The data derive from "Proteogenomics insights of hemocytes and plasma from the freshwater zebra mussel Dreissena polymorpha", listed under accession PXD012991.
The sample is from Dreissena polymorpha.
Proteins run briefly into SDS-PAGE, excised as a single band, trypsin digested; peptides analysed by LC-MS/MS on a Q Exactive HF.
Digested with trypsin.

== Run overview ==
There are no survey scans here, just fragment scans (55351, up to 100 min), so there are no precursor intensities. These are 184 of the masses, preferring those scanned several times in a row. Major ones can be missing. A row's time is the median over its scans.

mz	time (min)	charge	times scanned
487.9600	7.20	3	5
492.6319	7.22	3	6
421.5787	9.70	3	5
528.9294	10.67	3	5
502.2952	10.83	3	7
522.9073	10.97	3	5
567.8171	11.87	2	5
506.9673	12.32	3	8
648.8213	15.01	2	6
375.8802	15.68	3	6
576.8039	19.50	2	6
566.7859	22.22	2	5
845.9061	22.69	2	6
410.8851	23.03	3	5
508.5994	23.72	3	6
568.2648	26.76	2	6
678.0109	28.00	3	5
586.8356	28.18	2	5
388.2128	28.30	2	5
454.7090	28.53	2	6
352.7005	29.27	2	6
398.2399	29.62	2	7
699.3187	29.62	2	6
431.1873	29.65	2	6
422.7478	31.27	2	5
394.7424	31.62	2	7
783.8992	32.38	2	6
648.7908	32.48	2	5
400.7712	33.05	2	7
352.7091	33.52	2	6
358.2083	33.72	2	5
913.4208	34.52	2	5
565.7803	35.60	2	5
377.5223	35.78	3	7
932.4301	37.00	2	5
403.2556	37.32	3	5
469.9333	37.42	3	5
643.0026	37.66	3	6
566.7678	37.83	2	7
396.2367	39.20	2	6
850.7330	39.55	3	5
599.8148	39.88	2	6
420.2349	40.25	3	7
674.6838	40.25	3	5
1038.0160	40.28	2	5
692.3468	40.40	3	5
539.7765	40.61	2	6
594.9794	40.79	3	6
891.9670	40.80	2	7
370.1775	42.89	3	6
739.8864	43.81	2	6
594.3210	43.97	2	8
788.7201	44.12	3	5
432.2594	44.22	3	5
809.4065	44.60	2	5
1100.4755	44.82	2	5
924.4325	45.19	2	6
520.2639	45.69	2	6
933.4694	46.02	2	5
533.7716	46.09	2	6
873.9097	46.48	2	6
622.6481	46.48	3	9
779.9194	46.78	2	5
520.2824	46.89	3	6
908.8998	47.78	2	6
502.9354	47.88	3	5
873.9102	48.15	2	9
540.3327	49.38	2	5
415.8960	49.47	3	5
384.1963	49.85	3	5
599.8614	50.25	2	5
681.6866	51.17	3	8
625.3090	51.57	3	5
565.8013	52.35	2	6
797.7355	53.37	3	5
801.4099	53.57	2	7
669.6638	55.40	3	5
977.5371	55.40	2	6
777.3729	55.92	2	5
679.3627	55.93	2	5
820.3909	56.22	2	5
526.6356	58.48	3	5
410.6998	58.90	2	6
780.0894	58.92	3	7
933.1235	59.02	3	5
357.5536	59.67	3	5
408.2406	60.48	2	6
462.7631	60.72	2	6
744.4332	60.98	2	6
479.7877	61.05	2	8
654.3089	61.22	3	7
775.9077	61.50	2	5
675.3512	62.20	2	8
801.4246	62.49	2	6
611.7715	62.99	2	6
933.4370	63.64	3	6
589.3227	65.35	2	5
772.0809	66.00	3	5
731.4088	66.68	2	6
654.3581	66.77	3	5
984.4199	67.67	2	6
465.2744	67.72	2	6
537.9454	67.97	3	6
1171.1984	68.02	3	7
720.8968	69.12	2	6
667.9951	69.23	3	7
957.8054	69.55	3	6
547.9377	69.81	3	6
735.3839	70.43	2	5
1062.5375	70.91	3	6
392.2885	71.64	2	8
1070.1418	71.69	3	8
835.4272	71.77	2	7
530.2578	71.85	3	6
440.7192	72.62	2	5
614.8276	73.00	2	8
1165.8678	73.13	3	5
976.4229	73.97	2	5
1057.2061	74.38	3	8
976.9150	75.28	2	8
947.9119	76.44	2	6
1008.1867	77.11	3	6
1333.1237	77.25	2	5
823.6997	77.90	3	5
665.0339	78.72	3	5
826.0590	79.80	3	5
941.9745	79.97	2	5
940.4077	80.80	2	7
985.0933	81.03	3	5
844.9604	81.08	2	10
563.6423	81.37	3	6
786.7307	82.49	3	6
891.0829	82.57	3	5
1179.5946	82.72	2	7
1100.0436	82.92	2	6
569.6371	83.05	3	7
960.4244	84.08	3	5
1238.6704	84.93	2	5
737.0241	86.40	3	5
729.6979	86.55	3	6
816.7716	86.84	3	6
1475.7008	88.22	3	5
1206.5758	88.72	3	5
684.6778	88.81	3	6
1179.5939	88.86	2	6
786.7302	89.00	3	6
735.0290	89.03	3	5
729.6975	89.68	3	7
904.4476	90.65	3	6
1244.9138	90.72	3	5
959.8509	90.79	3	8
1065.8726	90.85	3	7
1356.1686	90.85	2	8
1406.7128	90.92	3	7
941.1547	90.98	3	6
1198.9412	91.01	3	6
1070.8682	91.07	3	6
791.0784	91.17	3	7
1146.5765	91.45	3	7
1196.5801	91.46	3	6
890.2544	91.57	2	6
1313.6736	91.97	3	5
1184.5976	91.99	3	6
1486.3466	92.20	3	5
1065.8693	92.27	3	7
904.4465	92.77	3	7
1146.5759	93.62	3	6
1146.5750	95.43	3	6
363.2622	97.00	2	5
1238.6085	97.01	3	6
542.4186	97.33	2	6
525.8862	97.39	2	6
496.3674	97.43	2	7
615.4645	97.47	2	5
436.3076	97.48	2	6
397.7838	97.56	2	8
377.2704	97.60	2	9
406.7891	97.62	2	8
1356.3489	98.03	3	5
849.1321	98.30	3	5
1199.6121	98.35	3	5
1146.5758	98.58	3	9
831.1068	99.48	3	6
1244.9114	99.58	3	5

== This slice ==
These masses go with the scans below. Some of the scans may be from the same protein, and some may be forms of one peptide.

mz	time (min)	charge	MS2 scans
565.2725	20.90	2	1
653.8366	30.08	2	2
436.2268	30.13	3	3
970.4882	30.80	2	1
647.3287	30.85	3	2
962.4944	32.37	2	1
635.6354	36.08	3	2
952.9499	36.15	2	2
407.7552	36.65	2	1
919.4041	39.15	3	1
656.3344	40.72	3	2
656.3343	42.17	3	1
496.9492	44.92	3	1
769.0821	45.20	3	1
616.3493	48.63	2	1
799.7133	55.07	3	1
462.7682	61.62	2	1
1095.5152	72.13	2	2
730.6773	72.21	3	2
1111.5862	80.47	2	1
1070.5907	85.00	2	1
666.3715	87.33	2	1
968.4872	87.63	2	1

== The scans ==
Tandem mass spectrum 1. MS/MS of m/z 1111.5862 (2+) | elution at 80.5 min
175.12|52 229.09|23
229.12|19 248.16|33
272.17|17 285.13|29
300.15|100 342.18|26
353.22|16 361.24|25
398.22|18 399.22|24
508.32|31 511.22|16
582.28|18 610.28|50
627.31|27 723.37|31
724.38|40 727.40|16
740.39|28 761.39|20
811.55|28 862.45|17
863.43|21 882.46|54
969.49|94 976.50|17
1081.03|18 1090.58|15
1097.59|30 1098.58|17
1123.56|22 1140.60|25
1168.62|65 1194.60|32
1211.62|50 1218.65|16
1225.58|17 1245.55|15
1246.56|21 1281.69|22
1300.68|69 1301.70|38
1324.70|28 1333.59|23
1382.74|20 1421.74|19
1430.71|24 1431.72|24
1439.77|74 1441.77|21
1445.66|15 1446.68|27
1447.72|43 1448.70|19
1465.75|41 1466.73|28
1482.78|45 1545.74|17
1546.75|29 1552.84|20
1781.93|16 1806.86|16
Interpreted peaks: y2 +TK at 248.16, y3 +L at 361.24, y4 +F at 508.32, y6 +SE at 724.38, y8 +GT at 882.46, y9 +S at 969.49, y10 +K[+43.0058] at 1140.60, y11 +A at 1211.62, y12 +I at 1324.70, y14 +GT at 1482.78, b3 +ADL at 300.15, b4 +V at 399.22, b6 +NN at 627.31, b7 +L at 740.39, y10-NH3 at 1123.56, y11-NH3 at 1194.60, y14-NH3 at 1465.75, b6-NH3 at 610.28, b7-NH3 at 723.37, int. NN at 229.09, int. DL at 229.12, int. NNL at 342.18
Peptide matches:
1. ADLVNNLGTIAK[+43.0058]SGTSEFLTK - 0.90

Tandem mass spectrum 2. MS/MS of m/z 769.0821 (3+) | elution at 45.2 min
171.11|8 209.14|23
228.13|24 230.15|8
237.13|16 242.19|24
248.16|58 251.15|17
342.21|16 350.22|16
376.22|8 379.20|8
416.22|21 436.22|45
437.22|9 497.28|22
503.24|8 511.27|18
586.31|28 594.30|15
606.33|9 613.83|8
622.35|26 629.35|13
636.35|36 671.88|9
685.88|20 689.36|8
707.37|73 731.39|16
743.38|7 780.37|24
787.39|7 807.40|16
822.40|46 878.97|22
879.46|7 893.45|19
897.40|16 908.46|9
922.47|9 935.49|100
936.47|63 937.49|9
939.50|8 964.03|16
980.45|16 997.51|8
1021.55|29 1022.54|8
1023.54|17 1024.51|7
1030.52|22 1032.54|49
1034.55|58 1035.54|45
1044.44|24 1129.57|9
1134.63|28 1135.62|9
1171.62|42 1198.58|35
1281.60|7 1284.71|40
Interpreted peaks: y2 +TK at 248.16, y3 +M at 379.20, y4 +G at 436.22, y6 +GI at 606.33, y7 +T at 707.37, y8 +D at 822.40, y9 +I at 935.49, y10 +V at 1034.55, y11 +H at 1171.62, y11 2+ at 586.31, y12 +L at 1284.71, y17 2+ at 939.50, y19 2+ +AD at 1032.54, y20 3+ +K at 731.39, b2 +IK at 242.19, b8 at 922.47, b9 +V at 1021.55, b9 2+ at 511.27, b10 +L at 1134.63, b11 2+ +H at 636.35, b12 2+ +V at 685.88, b16 2+ at 878.97, b18 2+ +IG at 964.03, y2-H2O at 230.15, y7-H2O at 689.36, y19-H2O 2+ at 1023.54, int. GI at 171.11, int. HV-CO at 209.14, int. GIG at 228.13, int. HV at 237.13, int. LH at 251.15, int. HVL at 350.22
Peptide matches:
1. IKADKDNHVLHVIDTGIGMTK - 0.99

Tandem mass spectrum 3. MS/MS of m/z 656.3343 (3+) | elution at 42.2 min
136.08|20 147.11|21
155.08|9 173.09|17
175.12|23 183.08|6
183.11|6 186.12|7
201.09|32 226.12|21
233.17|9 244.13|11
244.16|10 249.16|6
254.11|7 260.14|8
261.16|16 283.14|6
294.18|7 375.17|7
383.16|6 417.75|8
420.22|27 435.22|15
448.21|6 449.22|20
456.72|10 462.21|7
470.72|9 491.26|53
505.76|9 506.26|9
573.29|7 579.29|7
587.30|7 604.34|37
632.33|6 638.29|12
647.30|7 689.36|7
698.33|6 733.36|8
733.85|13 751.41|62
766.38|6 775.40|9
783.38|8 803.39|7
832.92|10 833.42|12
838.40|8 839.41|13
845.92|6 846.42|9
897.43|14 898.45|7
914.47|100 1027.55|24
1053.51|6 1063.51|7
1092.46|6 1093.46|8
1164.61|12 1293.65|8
Interpreted peaks: y1 +R at 175.12, y4 +GTS at 420.22, y5 +A at 491.26, y6 +I at 604.34, y7 +F at 751.41, y8 +Y at 914.47, y9 +I at 1027.55, y10 +H at 1164.61, y11 +E at 1293.65, y13 2+ +KQ at 775.40, y14 2+ +D at 832.92, b7 2+ at 470.72, b8 +I at 1053.51, b7-NH3 2+ at 462.21, int. DK at 244.13, immonium Y at 136.08, y14 2+ M+1 at 833.42
Peptide matches:
1. MK[+43.0058]DKQEHIYFIAGTSR - 0.60
2. MKDK[+43.0058]QEHIYFIAGTSR - 0.20
3. [+43.0058]-MKDKQEHIYFIAGTSR - 0.10

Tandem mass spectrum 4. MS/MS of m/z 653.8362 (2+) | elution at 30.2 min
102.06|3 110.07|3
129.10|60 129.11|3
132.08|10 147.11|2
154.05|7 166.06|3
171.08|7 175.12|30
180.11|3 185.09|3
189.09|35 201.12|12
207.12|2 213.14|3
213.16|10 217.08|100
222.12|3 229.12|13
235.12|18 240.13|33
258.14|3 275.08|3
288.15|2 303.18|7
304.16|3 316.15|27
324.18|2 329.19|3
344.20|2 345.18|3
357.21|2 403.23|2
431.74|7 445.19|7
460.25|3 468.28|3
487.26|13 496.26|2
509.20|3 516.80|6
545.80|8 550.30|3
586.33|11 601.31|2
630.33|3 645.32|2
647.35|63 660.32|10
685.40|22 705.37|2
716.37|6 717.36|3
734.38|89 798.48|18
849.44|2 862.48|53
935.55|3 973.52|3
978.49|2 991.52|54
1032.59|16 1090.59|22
Interpreted peaks: y1 +R at 175.12, y2 +E at 304.16, y3 +V at 403.23, y4 +F at 550.30, y5 +P at 647.35, y5 2+ at 324.18, y6 +S at 734.38, y7 +K at 862.48, y7 2+ at 431.74, y8 +E at 991.52, y8 2+ at 496.26, y9 +V at 1090.59, y9 2+ at 545.80, b2 +SE at 217.08, b3 +V at 316.15, b4 +E at 445.19, b6 +KS at 660.32, y5-NH3 at 630.33, y6-H2O at 716.37, y6-NH3 at 717.36, y8-H2O at 973.52, y8-H2O 2+ at 487.26, y10-H2O 2+ at 601.31, a2 at 189.09, a3 at 288.15, parent-NH3 2+ at 645.32, int. SP at 185.09, int. EV-CO at 201.12, int. EV at 229.12, int. EK-H2O at 240.13, int. EK at 258.14, int. PFV at 344.20, int. EKS at 345.18, int. VEK at 357.21, immonium E at 102.06, immonium R at 129.11
Peptide matches:
1. SEVEKSPFVER - 0.99

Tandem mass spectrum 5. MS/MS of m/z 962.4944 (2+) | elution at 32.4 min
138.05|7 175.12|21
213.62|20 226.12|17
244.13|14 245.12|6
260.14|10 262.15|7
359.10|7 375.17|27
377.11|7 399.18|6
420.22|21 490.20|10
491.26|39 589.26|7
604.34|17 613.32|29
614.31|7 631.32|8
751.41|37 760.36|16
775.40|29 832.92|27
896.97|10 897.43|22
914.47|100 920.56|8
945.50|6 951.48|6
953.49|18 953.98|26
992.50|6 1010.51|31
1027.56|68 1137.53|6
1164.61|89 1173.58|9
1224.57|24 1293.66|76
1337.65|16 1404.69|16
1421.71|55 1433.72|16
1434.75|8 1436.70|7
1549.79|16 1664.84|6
Interpreted peaks: y1 +R at 175.12, y2 +S at 262.15, y4 +GT at 420.22, y5 +A at 491.26, y6 +I at 604.34, y7 +F at 751.41, y8 +Y at 914.47, y9 +I at 1027.56, y10 +H at 1164.61, y11 +E at 1293.66, y12 +Q at 1421.71, y13 +K at 1549.79, y13 2+ at 775.40, y14 +D at 1664.84, y14 2+ at 832.92, y15 2+ +K at 896.97, b2 +MK at 260.14, b3 +D at 375.17, b5 +KQ at 631.32, b6 +E at 760.36, b7 +H at 897.43, b8 +I at 1010.51, b9 +Y at 1173.58, b11 +FI at 1433.72, y2-NH3 at 245.12, y12-NH3 at 1404.69, b5-H2O at 613.32, b5-NH3 at 614.31, b8-H2O at 992.50, parent-H2O 2+ at 953.49, parent-NH3 2+ at 953.98, int. KD at 244.13
Peptide matches:
1. MKDKQEHIYFIAGTSR - 0.99

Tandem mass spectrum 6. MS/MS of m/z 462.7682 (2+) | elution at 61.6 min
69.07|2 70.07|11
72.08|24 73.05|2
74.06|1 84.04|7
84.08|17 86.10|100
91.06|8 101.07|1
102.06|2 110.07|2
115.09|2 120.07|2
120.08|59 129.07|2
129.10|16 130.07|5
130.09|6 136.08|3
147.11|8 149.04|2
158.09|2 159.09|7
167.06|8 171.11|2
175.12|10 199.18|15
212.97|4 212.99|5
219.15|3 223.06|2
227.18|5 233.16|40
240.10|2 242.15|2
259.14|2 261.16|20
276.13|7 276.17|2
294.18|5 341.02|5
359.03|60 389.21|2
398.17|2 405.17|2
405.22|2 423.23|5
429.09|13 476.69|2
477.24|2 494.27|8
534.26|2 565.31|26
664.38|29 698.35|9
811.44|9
Interpreted peaks: y1 +R at 175.12, y2 +T at 276.17, y4 +AF at 494.27, y5 +A at 565.31, y6 +V at 664.38, y7 +F at 811.44, b2 +LF at 261.16, y1-NH3 at 158.09, y2-NH3 at 259.14, y3-H2O at 405.22, y4-NH3 at 477.24, a2 at 233.16, int. VA at 171.11, int. VAA at 242.15, immonium V at 72.08, immonium T at 74.06, immonium L/I at 86.10, immonium F at 120.08
Peptide matches:
1. LFVAAFTR - 0.99

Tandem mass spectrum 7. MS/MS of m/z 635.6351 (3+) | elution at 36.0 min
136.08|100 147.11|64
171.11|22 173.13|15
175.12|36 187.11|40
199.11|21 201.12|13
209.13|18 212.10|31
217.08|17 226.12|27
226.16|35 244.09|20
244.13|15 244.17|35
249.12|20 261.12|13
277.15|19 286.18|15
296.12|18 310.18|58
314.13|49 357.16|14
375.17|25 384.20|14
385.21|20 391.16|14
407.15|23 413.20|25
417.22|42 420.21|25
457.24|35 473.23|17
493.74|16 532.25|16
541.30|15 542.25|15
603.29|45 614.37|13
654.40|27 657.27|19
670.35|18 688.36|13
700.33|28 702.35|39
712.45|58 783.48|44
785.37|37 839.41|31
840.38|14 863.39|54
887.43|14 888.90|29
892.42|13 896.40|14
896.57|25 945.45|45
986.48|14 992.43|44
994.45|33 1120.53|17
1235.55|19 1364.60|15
Interpreted peaks: y1 +K at 147.11, y2 +Y at 310.18, y3 +F at 457.24, y5 +NE at 700.33, y6 +Y at 863.39, y7 +E at 992.43, y8 +K at 1120.53, y9 +D at 1235.55, y10 +E at 1364.60, y13 2+ +TDV at 840.38, y14 2+ +P at 888.90, b2 +KP at 226.16, b5 +TDV at 541.30, b6 +E at 670.35, b7 +D at 785.37, b10 2+ +KEY at 603.29, b2-NH3 at 209.13, int. PTD-H2O at 296.12, int. PTD at 314.13, int. NEF at 391.16, int. EYN at 407.15, int. PTDV at 413.20, int. PTDVE at 542.25, immonium Y at 136.08
Peptide matches:
1. KPTDVEDKEYNEFYK - 0.99

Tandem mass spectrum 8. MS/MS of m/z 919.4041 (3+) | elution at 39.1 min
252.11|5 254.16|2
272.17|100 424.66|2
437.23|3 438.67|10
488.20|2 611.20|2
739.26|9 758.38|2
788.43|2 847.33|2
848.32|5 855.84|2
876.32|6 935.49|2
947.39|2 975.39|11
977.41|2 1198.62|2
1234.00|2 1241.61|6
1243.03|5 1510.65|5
Interpreted peaks: y2 +PR at 272.17, y7 at 788.43, y8 +F at 935.49, b2 +HN at 252.11, b5 +DDE at 611.20, b6 +Q at 739.26, b7 +H at 876.32, b7 2+ at 438.67, b8 +V at 975.39, b8 2+ at 488.20, b14 2+ at 847.33, b21 2+ at 1243.03, y2-H2O at 254.16, b21-H2O 2+ at 1234.00
Peptide matches:
1. HNDDEQHVWESDSNQFSVSKDPR - 0.90

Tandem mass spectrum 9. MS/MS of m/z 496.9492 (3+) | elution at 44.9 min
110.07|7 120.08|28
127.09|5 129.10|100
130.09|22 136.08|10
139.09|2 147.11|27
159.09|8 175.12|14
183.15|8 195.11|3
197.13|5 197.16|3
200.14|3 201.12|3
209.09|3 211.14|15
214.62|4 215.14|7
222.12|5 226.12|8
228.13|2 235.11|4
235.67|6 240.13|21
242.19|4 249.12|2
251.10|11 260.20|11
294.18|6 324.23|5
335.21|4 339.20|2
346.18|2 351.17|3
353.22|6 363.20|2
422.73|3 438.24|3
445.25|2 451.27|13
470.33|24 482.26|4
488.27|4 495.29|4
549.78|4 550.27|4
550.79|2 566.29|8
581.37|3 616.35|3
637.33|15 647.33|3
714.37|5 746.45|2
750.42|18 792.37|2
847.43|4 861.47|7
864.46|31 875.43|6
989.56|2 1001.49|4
Interpreted peaks: y1 +K at 147.11, y2 +I at 260.20, y4 +PL at 470.33, y4 2+ at 235.67, y6 +FE at 746.45, y7 +D at 861.47, y8 +K at 989.56, y8 2+ at 495.29, y10 2+ +LE at 616.35, y1-H2O at 129.10, y1-NH3 at 130.09, y2-H2O at 242.19, y5-H2O at 581.37, y7-NH3 2+ at 422.73, b2-H2O at 240.13, b3-H2O at 353.22, b4-H2O at 482.26, b6-H2O 2+ at 363.20, b8-H2O at 1001.49, b9-H2O 2+ at 549.78, b9-NH3 2+ at 550.27, int. PLI at 324.23, immonium F at 120.08
Peptide matches:
1. EKLEKDFEPLIK - 0.99

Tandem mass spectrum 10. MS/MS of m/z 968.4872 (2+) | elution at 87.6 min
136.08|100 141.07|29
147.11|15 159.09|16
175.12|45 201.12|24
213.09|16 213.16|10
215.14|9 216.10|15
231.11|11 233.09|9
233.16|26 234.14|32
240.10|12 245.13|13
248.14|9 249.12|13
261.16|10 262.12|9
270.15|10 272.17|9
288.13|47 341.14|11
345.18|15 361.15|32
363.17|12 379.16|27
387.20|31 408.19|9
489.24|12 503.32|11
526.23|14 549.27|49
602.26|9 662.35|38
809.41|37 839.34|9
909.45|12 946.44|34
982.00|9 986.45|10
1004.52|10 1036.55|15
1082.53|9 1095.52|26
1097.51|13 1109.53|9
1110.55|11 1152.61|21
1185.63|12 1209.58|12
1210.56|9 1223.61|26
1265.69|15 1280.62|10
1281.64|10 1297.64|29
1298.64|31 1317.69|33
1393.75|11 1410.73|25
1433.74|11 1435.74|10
Interpreted peaks: y1 +K at 147.11, y2 +S at 234.14, y4 +WE at 549.27, y5 +L at 662.35, y6 +F at 809.41, y8 +NI at 1036.55, y10 +NF at 1297.64, y11 +I at 1410.73, b3 +YSQ at 379.16, b4 +F at 526.23, y3-H2O at 345.18, y10-NH3 at 1280.62, b2-H2O at 233.09, b3-H2O at 361.15, b9-H2O at 1109.53, int. SQF at 363.17, int. INFN at 489.24, immonium Y at 136.08, immonium W at 159.09, y10 M+1 at 1298.64
Peptide matches:
1. YSQFINFNIFLWESK - 0.99

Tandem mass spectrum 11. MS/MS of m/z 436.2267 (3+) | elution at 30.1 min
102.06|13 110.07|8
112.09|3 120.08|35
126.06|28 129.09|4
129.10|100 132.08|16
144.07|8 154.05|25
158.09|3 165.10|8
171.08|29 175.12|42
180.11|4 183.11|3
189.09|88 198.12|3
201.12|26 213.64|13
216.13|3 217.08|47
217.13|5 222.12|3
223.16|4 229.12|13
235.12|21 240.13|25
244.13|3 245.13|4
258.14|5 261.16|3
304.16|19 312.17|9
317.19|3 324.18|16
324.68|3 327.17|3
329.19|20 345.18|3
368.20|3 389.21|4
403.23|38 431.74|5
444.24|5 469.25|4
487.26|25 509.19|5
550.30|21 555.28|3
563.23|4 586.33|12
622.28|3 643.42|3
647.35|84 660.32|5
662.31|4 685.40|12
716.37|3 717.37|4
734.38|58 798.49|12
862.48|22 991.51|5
The same neutral mass as scan 4, in a different charge state and at about the same time. The peaks in common include that scan's y3, y4, y5, y5 2+, y6, y7, y7 2+ and y8.
Interpreted peaks: y1 +R at 175.12, y2 +E at 304.16, y3 +V at 403.23, y4 +F at 550.30, y5 +P at 647.35, y5 2+ at 324.18, y6 +S at 734.38, y7 +K at 862.48, y7 2+ at 431.74, y8 +E at 991.51, b2 +SE at 217.08, b6 at 660.32, y1-NH3 at 158.09, y6-H2O at 716.37, y8-H2O 2+ at 487.26, b5-H2O at 555.28, a2 at 189.09, int. KS-H2O at 198.12, int. EV-CO at 201.12, int. KS at 216.13, int. PF-CO at 217.13, int. EV at 229.12, int. EK-H2O at 240.13, int. PF at 245.13, int. EK at 258.14, int. EKS-H2O at 327.17, int. EKS at 345.18, int. VEKS at 444.24, immonium E at 102.06, immonium R-NH3 at 112.09, immonium F at 120.08
Peptide matches:
1. SEVEKSPFVER - 0.99
Likely co-fragmented peptide: NC[+57.0215]PHIVVGTPGR [z=3] - y3 at 329.19, b4 at 509.19, y6 at 586.33, b5 at 622.28, y7 at 685.40, y8 at 798.49

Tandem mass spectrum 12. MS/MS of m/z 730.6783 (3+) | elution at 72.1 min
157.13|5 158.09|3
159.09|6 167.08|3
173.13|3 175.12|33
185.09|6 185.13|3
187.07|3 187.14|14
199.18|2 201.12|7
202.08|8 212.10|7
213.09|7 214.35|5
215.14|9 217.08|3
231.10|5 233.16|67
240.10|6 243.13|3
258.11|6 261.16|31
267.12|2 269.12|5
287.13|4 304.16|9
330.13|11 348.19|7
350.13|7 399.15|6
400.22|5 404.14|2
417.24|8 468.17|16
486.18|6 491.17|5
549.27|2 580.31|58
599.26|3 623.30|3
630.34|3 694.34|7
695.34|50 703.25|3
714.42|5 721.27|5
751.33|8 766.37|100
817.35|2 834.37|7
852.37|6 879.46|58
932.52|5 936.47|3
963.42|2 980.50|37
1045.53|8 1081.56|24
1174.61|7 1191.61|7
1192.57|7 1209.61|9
Interpreted peaks: y1 +R at 175.12, y2 +E at 304.16, y3 +I at 417.24, y4 +Y at 580.31, y5 +D at 695.34, y6 +A at 766.37, y7 +L at 879.46, y8 +T at 980.50, y9 +T at 1081.56, y10 +Q at 1209.61, b2 +FL at 261.16, b3 +S at 348.19, b5 +SN at 549.27, b7 +SD at 751.33, b8 +T at 852.37, y1-NH3 at 158.09, y2-NH3 at 287.13, y3-NH3 at 400.22, y10-H2O at 1191.61, b8-H2O at 834.37, b9-H2O at 963.42, a2 at 233.16, int. LA-CO at 157.13, int. LS-CO at 173.13, int. LA at 185.13, int. AD at 187.07, int. TL-CO at 187.14, int. LS at 201.12, int. SN at 202.08, int. TE-H2O at 213.09, int. TL at 215.14, int. DT at 217.08, int. TE at 231.10, int. EQ-H2O at 240.10, int. IE at 243.13, int. EQ at 258.11, int. ADY at 350.13, int. SNSD at 404.14
Peptide matches:
1. FLSSNSDTEQTTLADYIER - 0.99

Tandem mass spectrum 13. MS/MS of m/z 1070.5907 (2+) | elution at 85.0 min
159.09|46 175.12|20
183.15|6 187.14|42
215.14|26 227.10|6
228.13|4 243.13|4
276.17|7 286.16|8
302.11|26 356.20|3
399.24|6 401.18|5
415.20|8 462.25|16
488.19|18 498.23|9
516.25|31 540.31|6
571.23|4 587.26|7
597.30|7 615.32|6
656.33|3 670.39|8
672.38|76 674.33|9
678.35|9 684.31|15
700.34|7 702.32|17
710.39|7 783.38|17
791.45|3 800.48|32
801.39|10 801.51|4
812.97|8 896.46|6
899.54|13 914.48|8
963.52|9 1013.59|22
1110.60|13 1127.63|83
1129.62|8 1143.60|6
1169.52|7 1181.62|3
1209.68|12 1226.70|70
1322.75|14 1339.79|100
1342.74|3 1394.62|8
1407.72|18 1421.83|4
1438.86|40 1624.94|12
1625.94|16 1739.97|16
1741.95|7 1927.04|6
Interpreted peaks: y1 +R at 175.12, y2 +T at 276.17, y3 +W at 462.25, y5 +PI at 672.38, y6 +K at 800.48, y7 +V at 899.54, y8 +N at 1013.59, y9 +N at 1127.63, y10 +V at 1226.70, y11 +L at 1339.79, y11 2+ at 670.39, y12 +V at 1438.86, y13 +W at 1624.94, y13 2+ at 812.97, y14 +D at 1739.97, y15 2+ +W at 963.52, b2 +TI at 215.14, b4 +WD at 516.25, b5 +W at 702.32, b6 +V at 801.39, b7 +L at 914.48, y9-NH3 at 1110.60, y10-NH3 at 1209.68, y12-NH3 at 1421.83, b4-H2O at 498.23, b5-H2O at 684.31, b6-H2O at 783.38, a2 at 187.14, a5 at 674.33, int. WV at 286.16, int. WD at 302.11, int. WVL at 399.24, int. IWD at 415.20, int. WDW at 488.19, int. WDWV at 587.26, immonium W at 159.09, y13 M+1 at 1625.94
Peptide matches:
1. TIWDWVLVNNVKPIWTR - 0.99

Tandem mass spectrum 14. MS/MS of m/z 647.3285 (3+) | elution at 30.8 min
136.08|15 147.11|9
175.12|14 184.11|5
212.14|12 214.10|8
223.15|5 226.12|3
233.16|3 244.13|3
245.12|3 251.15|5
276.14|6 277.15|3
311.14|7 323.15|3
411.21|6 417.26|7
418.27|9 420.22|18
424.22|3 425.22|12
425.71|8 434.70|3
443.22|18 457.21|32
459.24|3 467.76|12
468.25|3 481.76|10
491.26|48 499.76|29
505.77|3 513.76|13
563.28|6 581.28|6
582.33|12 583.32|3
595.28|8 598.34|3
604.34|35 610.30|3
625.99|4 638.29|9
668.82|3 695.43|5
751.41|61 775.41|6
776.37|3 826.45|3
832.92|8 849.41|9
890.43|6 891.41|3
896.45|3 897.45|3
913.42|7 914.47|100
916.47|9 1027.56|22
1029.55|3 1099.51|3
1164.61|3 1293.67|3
Relative to scan 5, this peptide measures about 15.99 Da heavier. Recurring here: scan 5's y6, y7, y8, y9, y10, y11, y13 2+ and y14 2+. Shifted by that mass: that scan's b2 to 276.14, b6 to 776.37, b7 to 913.42.
Interpreted peaks: y1 +R at 175.12, y4 +GTS at 420.22, y5 +A at 491.26, y6 +I at 604.34, y7 +F at 751.41, y8 +Y at 914.47, y9 +I at 1027.56, y10 +H at 1164.61, y11 +E at 1293.67, y13 2+ +KQ at 775.41, y14 2+ +D at 832.92, b2 +M[+15.9949]K at 276.14, b6 at 776.37, b7 +H at 913.42, b7 2+ at 457.21, b8 2+ +I at 513.76, b9 2+ +Y at 595.28, b10 2+ +F at 668.82, y2-NH3 at 245.12, y8-NH3 at 897.45, y9-NH3 2+ at 505.77, b2-CH4SO at 212.14, b5-CH4SO at 583.32, parent-CH4SO 3+ at 625.99, int. HI-CO at 223.15, int. KD at 244.13, int. HI at 251.15, int. IY at 277.15, int. YF at 311.14, int. IYF at 424.22, immonium Y at 136.08
Peptide matches:
1. M[+15.9949]KDKQEHIYFIAGTSR - 0.99

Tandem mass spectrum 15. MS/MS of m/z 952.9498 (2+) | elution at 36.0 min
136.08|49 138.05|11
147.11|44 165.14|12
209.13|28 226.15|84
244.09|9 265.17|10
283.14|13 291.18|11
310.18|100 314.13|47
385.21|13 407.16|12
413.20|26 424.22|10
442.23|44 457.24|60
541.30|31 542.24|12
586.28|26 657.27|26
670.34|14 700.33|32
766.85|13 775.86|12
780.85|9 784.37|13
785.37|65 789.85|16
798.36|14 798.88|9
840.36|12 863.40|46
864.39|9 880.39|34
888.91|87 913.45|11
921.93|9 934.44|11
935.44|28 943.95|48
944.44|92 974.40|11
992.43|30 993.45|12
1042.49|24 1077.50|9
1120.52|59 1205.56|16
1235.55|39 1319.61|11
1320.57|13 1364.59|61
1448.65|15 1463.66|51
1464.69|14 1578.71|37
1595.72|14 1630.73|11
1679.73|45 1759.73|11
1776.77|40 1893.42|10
The same neutral mass as scan 7, at another charge and at about the same time. Recurring here: that scan's y5, y6, y7, y8, y9, y10, y13 2+ and y14 2+.
Interpreted peaks: y1 +K at 147.11, y2 +Y at 310.18, y3 +F at 457.24, y4 +E at 586.28, y5 +N at 700.33, y6 +Y at 863.40, y7 +E at 992.43, y8 +K at 1120.52, y9 +D at 1235.55, y10 +E at 1364.59, y11 +V at 1463.66, y12 +D at 1578.71, y12 2+ at 789.85, y13 +T at 1679.73, y13 2+ at 840.36, y14 +P at 1776.77, y14 2+ at 888.91, b2 +KP at 226.15, b4 +TD at 442.23, b5 +V at 541.30, b6 +E at 670.34, b7 +D at 785.37, b8 +K at 913.45, b9 +E at 1042.49, b10 +Y at 1205.56, b11 +N at 1319.61, b12 +E at 1448.65, b13 +F at 1595.72, b13 2+ at 798.36, y12-H2O 2+ at 780.85, y14-NH3 2+ at 880.39, b2-NH3 at 209.13, b4-H2O at 424.22, parent-H2O 2+ at 943.95, parent-NH3 2+ at 944.44, int. NE at 244.09, int. PTD at 314.13, int. EYN at 407.16, int. PTDV at 413.20, int. PTDVED at 657.27, immonium Y at 136.08
Peptide matches:
1. KPTDVEDKEYNEFYK - 0.99

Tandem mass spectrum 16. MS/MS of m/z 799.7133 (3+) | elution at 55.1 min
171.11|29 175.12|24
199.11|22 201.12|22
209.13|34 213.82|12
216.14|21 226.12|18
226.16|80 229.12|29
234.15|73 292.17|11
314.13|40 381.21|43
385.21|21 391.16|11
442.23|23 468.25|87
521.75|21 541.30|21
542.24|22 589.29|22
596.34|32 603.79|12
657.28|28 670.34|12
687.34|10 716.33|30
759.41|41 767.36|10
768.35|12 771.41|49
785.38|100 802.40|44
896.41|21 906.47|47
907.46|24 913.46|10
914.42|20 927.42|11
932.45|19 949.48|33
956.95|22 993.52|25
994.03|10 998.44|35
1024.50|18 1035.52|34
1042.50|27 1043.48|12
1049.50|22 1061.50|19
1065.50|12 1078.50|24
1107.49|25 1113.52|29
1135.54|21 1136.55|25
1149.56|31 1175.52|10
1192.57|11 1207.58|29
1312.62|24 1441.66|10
Interpreted peaks: no assignments
Peptide matches: no reliable match

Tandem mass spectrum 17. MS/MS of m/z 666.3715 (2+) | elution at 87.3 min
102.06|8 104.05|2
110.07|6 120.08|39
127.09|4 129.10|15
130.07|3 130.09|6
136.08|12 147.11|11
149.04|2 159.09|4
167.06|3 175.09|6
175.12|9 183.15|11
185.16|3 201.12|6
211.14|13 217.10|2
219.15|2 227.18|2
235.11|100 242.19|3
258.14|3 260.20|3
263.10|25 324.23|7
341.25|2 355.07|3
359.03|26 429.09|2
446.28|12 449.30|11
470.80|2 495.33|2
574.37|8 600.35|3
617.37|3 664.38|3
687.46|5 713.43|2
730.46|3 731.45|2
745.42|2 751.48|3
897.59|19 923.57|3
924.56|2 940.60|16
Interpreted peaks: y1 +K at 147.11, y2 +L at 260.20, y3 +W at 446.28, y4 +K[+43.0058] at 617.37, y5 +I at 730.46, y7 +PL at 940.60, y7 2+ at 470.80, b2 +DF at 263.10, y1-H2O at 129.10, y1-NH3 at 130.09, y2-H2O at 242.19, y4-NH3 at 600.35, y5-NH3 at 713.43, y7-NH3 at 923.57, a2 at 235.11, int. PL-CO at 183.15, int. PL at 211.14, int. LI at 227.18, int. PLI at 324.23, int. PLIK[+43.0058] at 495.33, immonium E at 102.06, immonium F at 120.08, immonium W at 159.09
Peptide matches:
1. DFEPLIK[+43.0058]WLK - 0.85

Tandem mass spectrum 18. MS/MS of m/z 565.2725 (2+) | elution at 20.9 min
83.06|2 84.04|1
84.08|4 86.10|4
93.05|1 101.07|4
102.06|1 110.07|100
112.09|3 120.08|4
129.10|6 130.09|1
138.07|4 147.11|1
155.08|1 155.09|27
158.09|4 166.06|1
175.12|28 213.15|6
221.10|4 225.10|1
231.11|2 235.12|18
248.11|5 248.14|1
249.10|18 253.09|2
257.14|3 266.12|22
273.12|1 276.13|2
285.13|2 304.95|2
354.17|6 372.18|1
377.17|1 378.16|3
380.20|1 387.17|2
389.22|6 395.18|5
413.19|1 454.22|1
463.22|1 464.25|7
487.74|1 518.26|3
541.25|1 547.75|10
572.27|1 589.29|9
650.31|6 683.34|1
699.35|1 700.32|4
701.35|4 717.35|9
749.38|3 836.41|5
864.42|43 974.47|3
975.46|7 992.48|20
Interpreted peaks: y1 +R at 175.12, y3 +VD at 389.22, y4 +E at 518.26, y5 +A at 589.29, y6 +Q at 717.35, y7 +F at 864.42, y8 +Q at 992.48, b2 +HQ at 266.12, b3 +F at 413.19, b4 +Q at 541.25, y1-NH3 at 158.09, y2-NH3 at 273.12, y3-NH3 at 372.18, y5-NH3 at 572.27, y6-H2O at 699.35, y6-NH3 at 700.32, y8-H2O at 974.47, y8-NH3 at 975.46, y8-H2O 2+ at 487.74, b2-H2O at 248.11, b2-NH3 at 249.10, b3-H2O at 395.18, int. QF-CO at 248.14, int. QF at 276.13, immonium E-H2O at 84.04, immonium Q at 101.07, immonium E at 102.06, immonium H at 110.07, immonium R-NH3 at 112.09, immonium F at 120.08
Peptide matches:
1. HQFQAEVDR - 0.99

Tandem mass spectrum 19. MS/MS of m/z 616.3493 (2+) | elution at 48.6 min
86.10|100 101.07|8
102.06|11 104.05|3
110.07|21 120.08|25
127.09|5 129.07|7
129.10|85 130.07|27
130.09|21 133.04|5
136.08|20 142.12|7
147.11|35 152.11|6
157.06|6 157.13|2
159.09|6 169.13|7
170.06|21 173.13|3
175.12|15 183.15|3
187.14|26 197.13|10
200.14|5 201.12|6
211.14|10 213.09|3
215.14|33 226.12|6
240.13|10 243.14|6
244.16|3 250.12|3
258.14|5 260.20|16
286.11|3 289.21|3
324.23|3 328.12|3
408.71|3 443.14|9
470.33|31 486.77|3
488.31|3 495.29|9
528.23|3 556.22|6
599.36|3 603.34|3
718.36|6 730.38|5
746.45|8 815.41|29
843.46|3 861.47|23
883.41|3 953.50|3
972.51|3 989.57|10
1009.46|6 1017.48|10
Compared with scan 9, the neutral mass is about 257.14 Da lighter. Shared peaks include that scan's y1, y2, y4, y6, y7, y8 and y8 2+.
Interpreted peaks: y1 +K at 147.11, y2 +I at 260.20, y4 +PL at 470.33, y6 +FE at 746.45, y7 +D at 861.47, y8 +K at 989.57, y8 2+ at 495.29, b2 +LE at 243.14, b8 at 972.51, y1-H2O at 129.10, y1-NH3 at 130.09, y7-H2O at 843.46, y8-NH3 2+ at 486.77, a2 at 215.14, int. PL-CO at 183.15, int. PL at 211.14, int. EK-H2O at 240.13, int. EK at 258.14, int. PLI at 324.23, immonium L/I at 86.10, immonium E at 102.06, immonium F at 120.08
Peptide matches:
1. LEKDFEPLIK - 0.99

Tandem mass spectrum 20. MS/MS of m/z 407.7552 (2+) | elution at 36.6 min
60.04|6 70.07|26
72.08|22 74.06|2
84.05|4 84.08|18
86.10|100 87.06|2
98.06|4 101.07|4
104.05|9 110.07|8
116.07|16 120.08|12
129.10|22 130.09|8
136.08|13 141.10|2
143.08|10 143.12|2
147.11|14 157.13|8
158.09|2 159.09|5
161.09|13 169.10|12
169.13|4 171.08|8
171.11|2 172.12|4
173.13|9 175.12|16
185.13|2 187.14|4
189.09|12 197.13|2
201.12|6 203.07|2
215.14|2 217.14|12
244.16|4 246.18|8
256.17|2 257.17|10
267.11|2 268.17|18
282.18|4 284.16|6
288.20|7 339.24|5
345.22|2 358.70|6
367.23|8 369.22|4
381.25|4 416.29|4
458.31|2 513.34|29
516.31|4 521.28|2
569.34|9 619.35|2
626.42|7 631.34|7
Interpreted peaks: y1 +K at 147.11, y2 +V at 246.18, y4 +AV at 416.29, y5 +P at 513.34, y5 2+ at 257.17, y6 +L at 626.42, b2 +ST at 189.09, y1-H2O at 129.10, y1-NH3 at 130.09, b2-H2O at 171.08, b3-H2O at 284.16, a1 at 60.04, a2 at 161.09, int. PA-CO at 141.10, int. AV-CO at 143.12, int. PA at 169.10, int. AV at 171.11, int. TL-CO at 187.14, int. TL-H2O at 197.13, int. TL at 215.14, int. PAV at 268.17, int. LPA at 282.18, int. PAVV at 367.23, int. LPAV at 381.25, immonium P at 70.07, immonium V at 72.08, immonium T at 74.06, immonium K-NH3 at 84.08, immonium L/I at 86.10
Peptide matches:
1. STLPAVVK - 0.95

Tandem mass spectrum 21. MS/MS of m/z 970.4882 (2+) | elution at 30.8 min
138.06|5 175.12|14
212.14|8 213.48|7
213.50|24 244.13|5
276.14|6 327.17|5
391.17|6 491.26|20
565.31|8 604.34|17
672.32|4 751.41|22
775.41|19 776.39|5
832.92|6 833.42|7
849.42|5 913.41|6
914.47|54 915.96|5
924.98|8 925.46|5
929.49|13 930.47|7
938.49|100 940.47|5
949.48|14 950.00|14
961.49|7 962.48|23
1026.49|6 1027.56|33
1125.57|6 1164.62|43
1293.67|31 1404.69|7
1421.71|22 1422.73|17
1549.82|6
Same neutral mass as scan 14, in a different charge state and at about the same time. Recurring here: that scan's y6, y7, y8, y9, y10, y11, y13 2+ and y14 2+.
Interpreted peaks: y1 +R at 175.12, y5 at 491.26, y6 +I at 604.34, y7 +F at 751.41, y8 +Y at 914.47, y9 +I at 1027.56, y10 +H at 1164.62, y11 +E at 1293.67, y12 +Q at 1421.71, y13 +K at 1549.82, y13 2+ at 775.41, y14 2+ +D at 832.92, b2 +M[+15.9949]K at 276.14, b3 +D at 391.17, b7 at 913.41, b8 +I at 1026.49, y12-NH3 at 1404.69, b2-CH4SO at 212.14, b3-CH4SO at 327.17, b7-CH4SO at 849.42, b9-CH4SO at 1125.57, parent-CH4SO 2+ at 938.49, parent-H2O 2+ at 961.49, int. KD at 244.13, y14 2+ M+1 at 833.42
Peptide matches:
1. M[+15.9949]KDKQEHIYFIAGTSR - 0.99

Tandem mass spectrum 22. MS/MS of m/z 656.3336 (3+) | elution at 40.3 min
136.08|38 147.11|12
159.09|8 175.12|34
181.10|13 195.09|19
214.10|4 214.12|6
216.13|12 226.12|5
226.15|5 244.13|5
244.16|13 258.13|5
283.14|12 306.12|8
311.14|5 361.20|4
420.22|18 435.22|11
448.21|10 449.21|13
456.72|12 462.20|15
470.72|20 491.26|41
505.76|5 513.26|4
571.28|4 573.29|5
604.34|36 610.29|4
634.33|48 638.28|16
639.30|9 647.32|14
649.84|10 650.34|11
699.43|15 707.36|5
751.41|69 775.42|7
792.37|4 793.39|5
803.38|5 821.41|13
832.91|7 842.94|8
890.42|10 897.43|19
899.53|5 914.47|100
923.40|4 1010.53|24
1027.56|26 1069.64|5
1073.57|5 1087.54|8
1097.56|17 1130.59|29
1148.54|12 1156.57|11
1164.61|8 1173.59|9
Compared with scan 5, this peptide measures about 43.00 Da heavier. The peaks in common include that scan's y4, y5, y6, y7, y8, y9, y10 and y13 2+. Moved by the same mass: that scan's b6 to 803.38.
Interpreted peaks: y1 +R at 175.12, y4 +GTS at 420.22, y5 +A at 491.26, y6 +I at 604.34, y7 +F at 751.41, y8 +Y at 914.47, y9 +I at 1027.56, y10 +H at 1164.61, y13 2+ +KQE at 775.42, b6 at 803.38, b7 2+ +H at 470.72, y9-NH3 at 1010.53, y9-NH3 2+ at 505.76, b7-NH3 at 923.40, b7-NH3 2+ at 462.20, int. DK-CO at 216.13, int. DK at 244.13, int. YF at 311.14, immonium Y at 136.08
Peptide matches:
1. MK[+43.0058]DKQEHIYFIAGTSR - 0.75
2. [+43.0058]-MKDKQEHIYFIAGTSR - 0.10

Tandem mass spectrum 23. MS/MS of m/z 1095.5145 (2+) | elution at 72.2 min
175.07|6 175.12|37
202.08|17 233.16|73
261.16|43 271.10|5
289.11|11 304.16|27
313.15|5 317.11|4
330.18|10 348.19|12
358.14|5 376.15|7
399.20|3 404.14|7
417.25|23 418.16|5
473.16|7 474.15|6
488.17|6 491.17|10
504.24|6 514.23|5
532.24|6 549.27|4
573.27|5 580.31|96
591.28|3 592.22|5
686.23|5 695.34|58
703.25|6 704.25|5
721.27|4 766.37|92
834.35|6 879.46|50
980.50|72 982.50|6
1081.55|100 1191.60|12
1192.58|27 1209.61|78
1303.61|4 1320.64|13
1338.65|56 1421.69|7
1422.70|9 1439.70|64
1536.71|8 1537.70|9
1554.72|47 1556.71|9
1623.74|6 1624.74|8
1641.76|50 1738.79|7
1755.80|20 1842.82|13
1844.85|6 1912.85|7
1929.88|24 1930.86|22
The same neutral mass as scan 12, in a different charge state and at about the same time. The peaks in common include scan 12's y2, y4, y5, y6, y7, y8, y9 and y10.
Interpreted peaks: y1 +R at 175.12, y2 +E at 304.16, y4 +YI at 580.31, y5 +D at 695.34, y6 +A at 766.37, y7 +L at 879.46, y8 +T at 980.50, y9 +T at 1081.55, y10 +Q at 1209.61, y11 +E at 1338.65, y12 +T at 1439.70, y13 +D at 1554.72, y14 +S at 1641.76, y15 +N at 1755.80, y17 +SS at 1929.88, b2 +FL at 261.16, b3 +S at 348.19, b5 +SN at 549.27, y10-H2O at 1191.60, y10-NH3 at 1192.58, y11-H2O at 1320.64, y12-H2O at 1421.69, y13-H2O at 1536.71, y13-NH3 at 1537.70, y14-H2O at 1623.74, y14-NH3 at 1624.74, y15-NH3 at 1738.79, y17-NH3 at 1912.85, b3-H2O at 330.18, b5-NH3 at 532.24, b8-H2O at 834.35, a2 at 233.16, int. SS at 175.07, int. SN at 202.08, int. SSN-H2O at 271.10, int. SSN at 289.11, int. NSD at 317.11, int. SSNS at 376.15, int. SNSD at 404.14, y12-H2O M+1 at 1422.70
Peptide matches:
1. FLSSNSDTEQTTLADYIER - 0.99

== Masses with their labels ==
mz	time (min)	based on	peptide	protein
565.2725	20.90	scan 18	HQFQAEVDR	Histidine kinase/HSP90-like ATPase domain-containing protein (A0A9D4MS56)
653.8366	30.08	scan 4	SEVEKSPFVER	Histidine kinase/HSP90-like ATPase domain-containing protein (A0A9D4MS56)
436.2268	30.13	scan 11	SEVEKSPFVER	Histidine kinase/HSP90-like ATPase domain-containing protein (A0A9D4MS56)
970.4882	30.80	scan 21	M[+15.9949]KDKQEHIYFIAGTSR	Histidine kinase/HSP90-like ATPase domain-containing protein (A0A9D4MS56)
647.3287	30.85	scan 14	M[+15.9949]KDKQEHIYFIAGTSR	Histidine kinase/HSP90-like ATPase domain-containing protein (A0A9D4MS56)
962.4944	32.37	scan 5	MKDKQEHIYFIAGTSR	Histidine kinase/HSP90-like ATPase domain-containing protein (A0A9D4MS56)
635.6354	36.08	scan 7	KPTDVEDKEYNEFYK	Histidine kinase/HSP90-like ATPase domain-containing protein (A0A9D4MS56)
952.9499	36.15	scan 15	KPTDVEDKEYNEFYK	Histidine kinase/HSP90-like ATPase domain-containing protein (A0A9D4MS56)
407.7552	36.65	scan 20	STLPAVVK	Uncharacterized protein (A0A9D4R0K8)
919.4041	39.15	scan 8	HNDDEQHVWESDSNQFSVSKDPR	Histidine kinase/HSP90-like ATPase domain-containing protein (A0A9D4MS56)
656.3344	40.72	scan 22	MK[+43.0058]DKQEHIYFIAGTSR (site uncertain)	Histidine kinase/HSP90-like ATPase domain-containing protein (A0A9D4MS56)
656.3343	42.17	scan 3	MK[+43.0058]DKQEHIYFIAGTSR (site uncertain)	Histidine kinase/HSP90-like ATPase domain-containing protein (A0A9D4MS56)
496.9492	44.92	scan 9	EKLEKDFEPLIK	Histidine kinase/HSP90-like ATPase domain-containing protein (A0A9D4MS56)
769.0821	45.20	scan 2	IKADKDNHVLHVIDTGIGMTK	Histidine kinase/HSP90-like ATPase domain-containing protein (A0A9D4MS56)
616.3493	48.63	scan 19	LEKDFEPLIK	Histidine kinase/HSP90-like ATPase domain-containing protein (A0A9D4MS56)
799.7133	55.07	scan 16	unknown	-
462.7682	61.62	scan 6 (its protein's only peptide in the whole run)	LFVAAFTR	Uncharacterized protein (A0A9D4NG87) (rests on one peptide)
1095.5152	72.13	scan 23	FLSSNSDTEQTTLADYIER	Histidine kinase/HSP90-like ATPase domain-containing protein (A0A9D4MS56)
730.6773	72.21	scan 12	FLSSNSDTEQTTLADYIER	Histidine kinase/HSP90-like ATPase domain-containing protein (A0A9D4MS56)
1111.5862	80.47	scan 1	ADLVNNLGTIAK[+43.0058]SGTSEFLTK	Histidine kinase/HSP90-like ATPase domain-containing protein (A0A9D4MS56)
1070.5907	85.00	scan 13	TIWDWVLVNNVKPIWTR	Histidine kinase/HSP90-like ATPase domain-containing protein (A0A9D4MS56)
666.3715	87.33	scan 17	DFEPLIK[+43.0058]WLK	Histidine kinase/HSP90-like ATPase domain-containing protein (A0A9D4MS56)
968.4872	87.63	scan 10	YSQFINFNIFLWESK	Histidine kinase/HSP90-like ATPase domain-containing protein (A0A9D4MS56)

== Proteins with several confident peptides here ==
- Scans 1, 2, 3, 4, 5, 7, 8, 9, 10, 11, 12, 13, 14, 15, 17, 18, 19, 21, 22 and 23: 13 peptides of Histidine kinase/HSP90-like ATPase domain-containing protein (DPMN_005153, A0A9D4MS56). These scans cover residues 76-84, 136-177, 214-236, 270-284, 331-362, 512-557 and 609-623 of its 798 residues.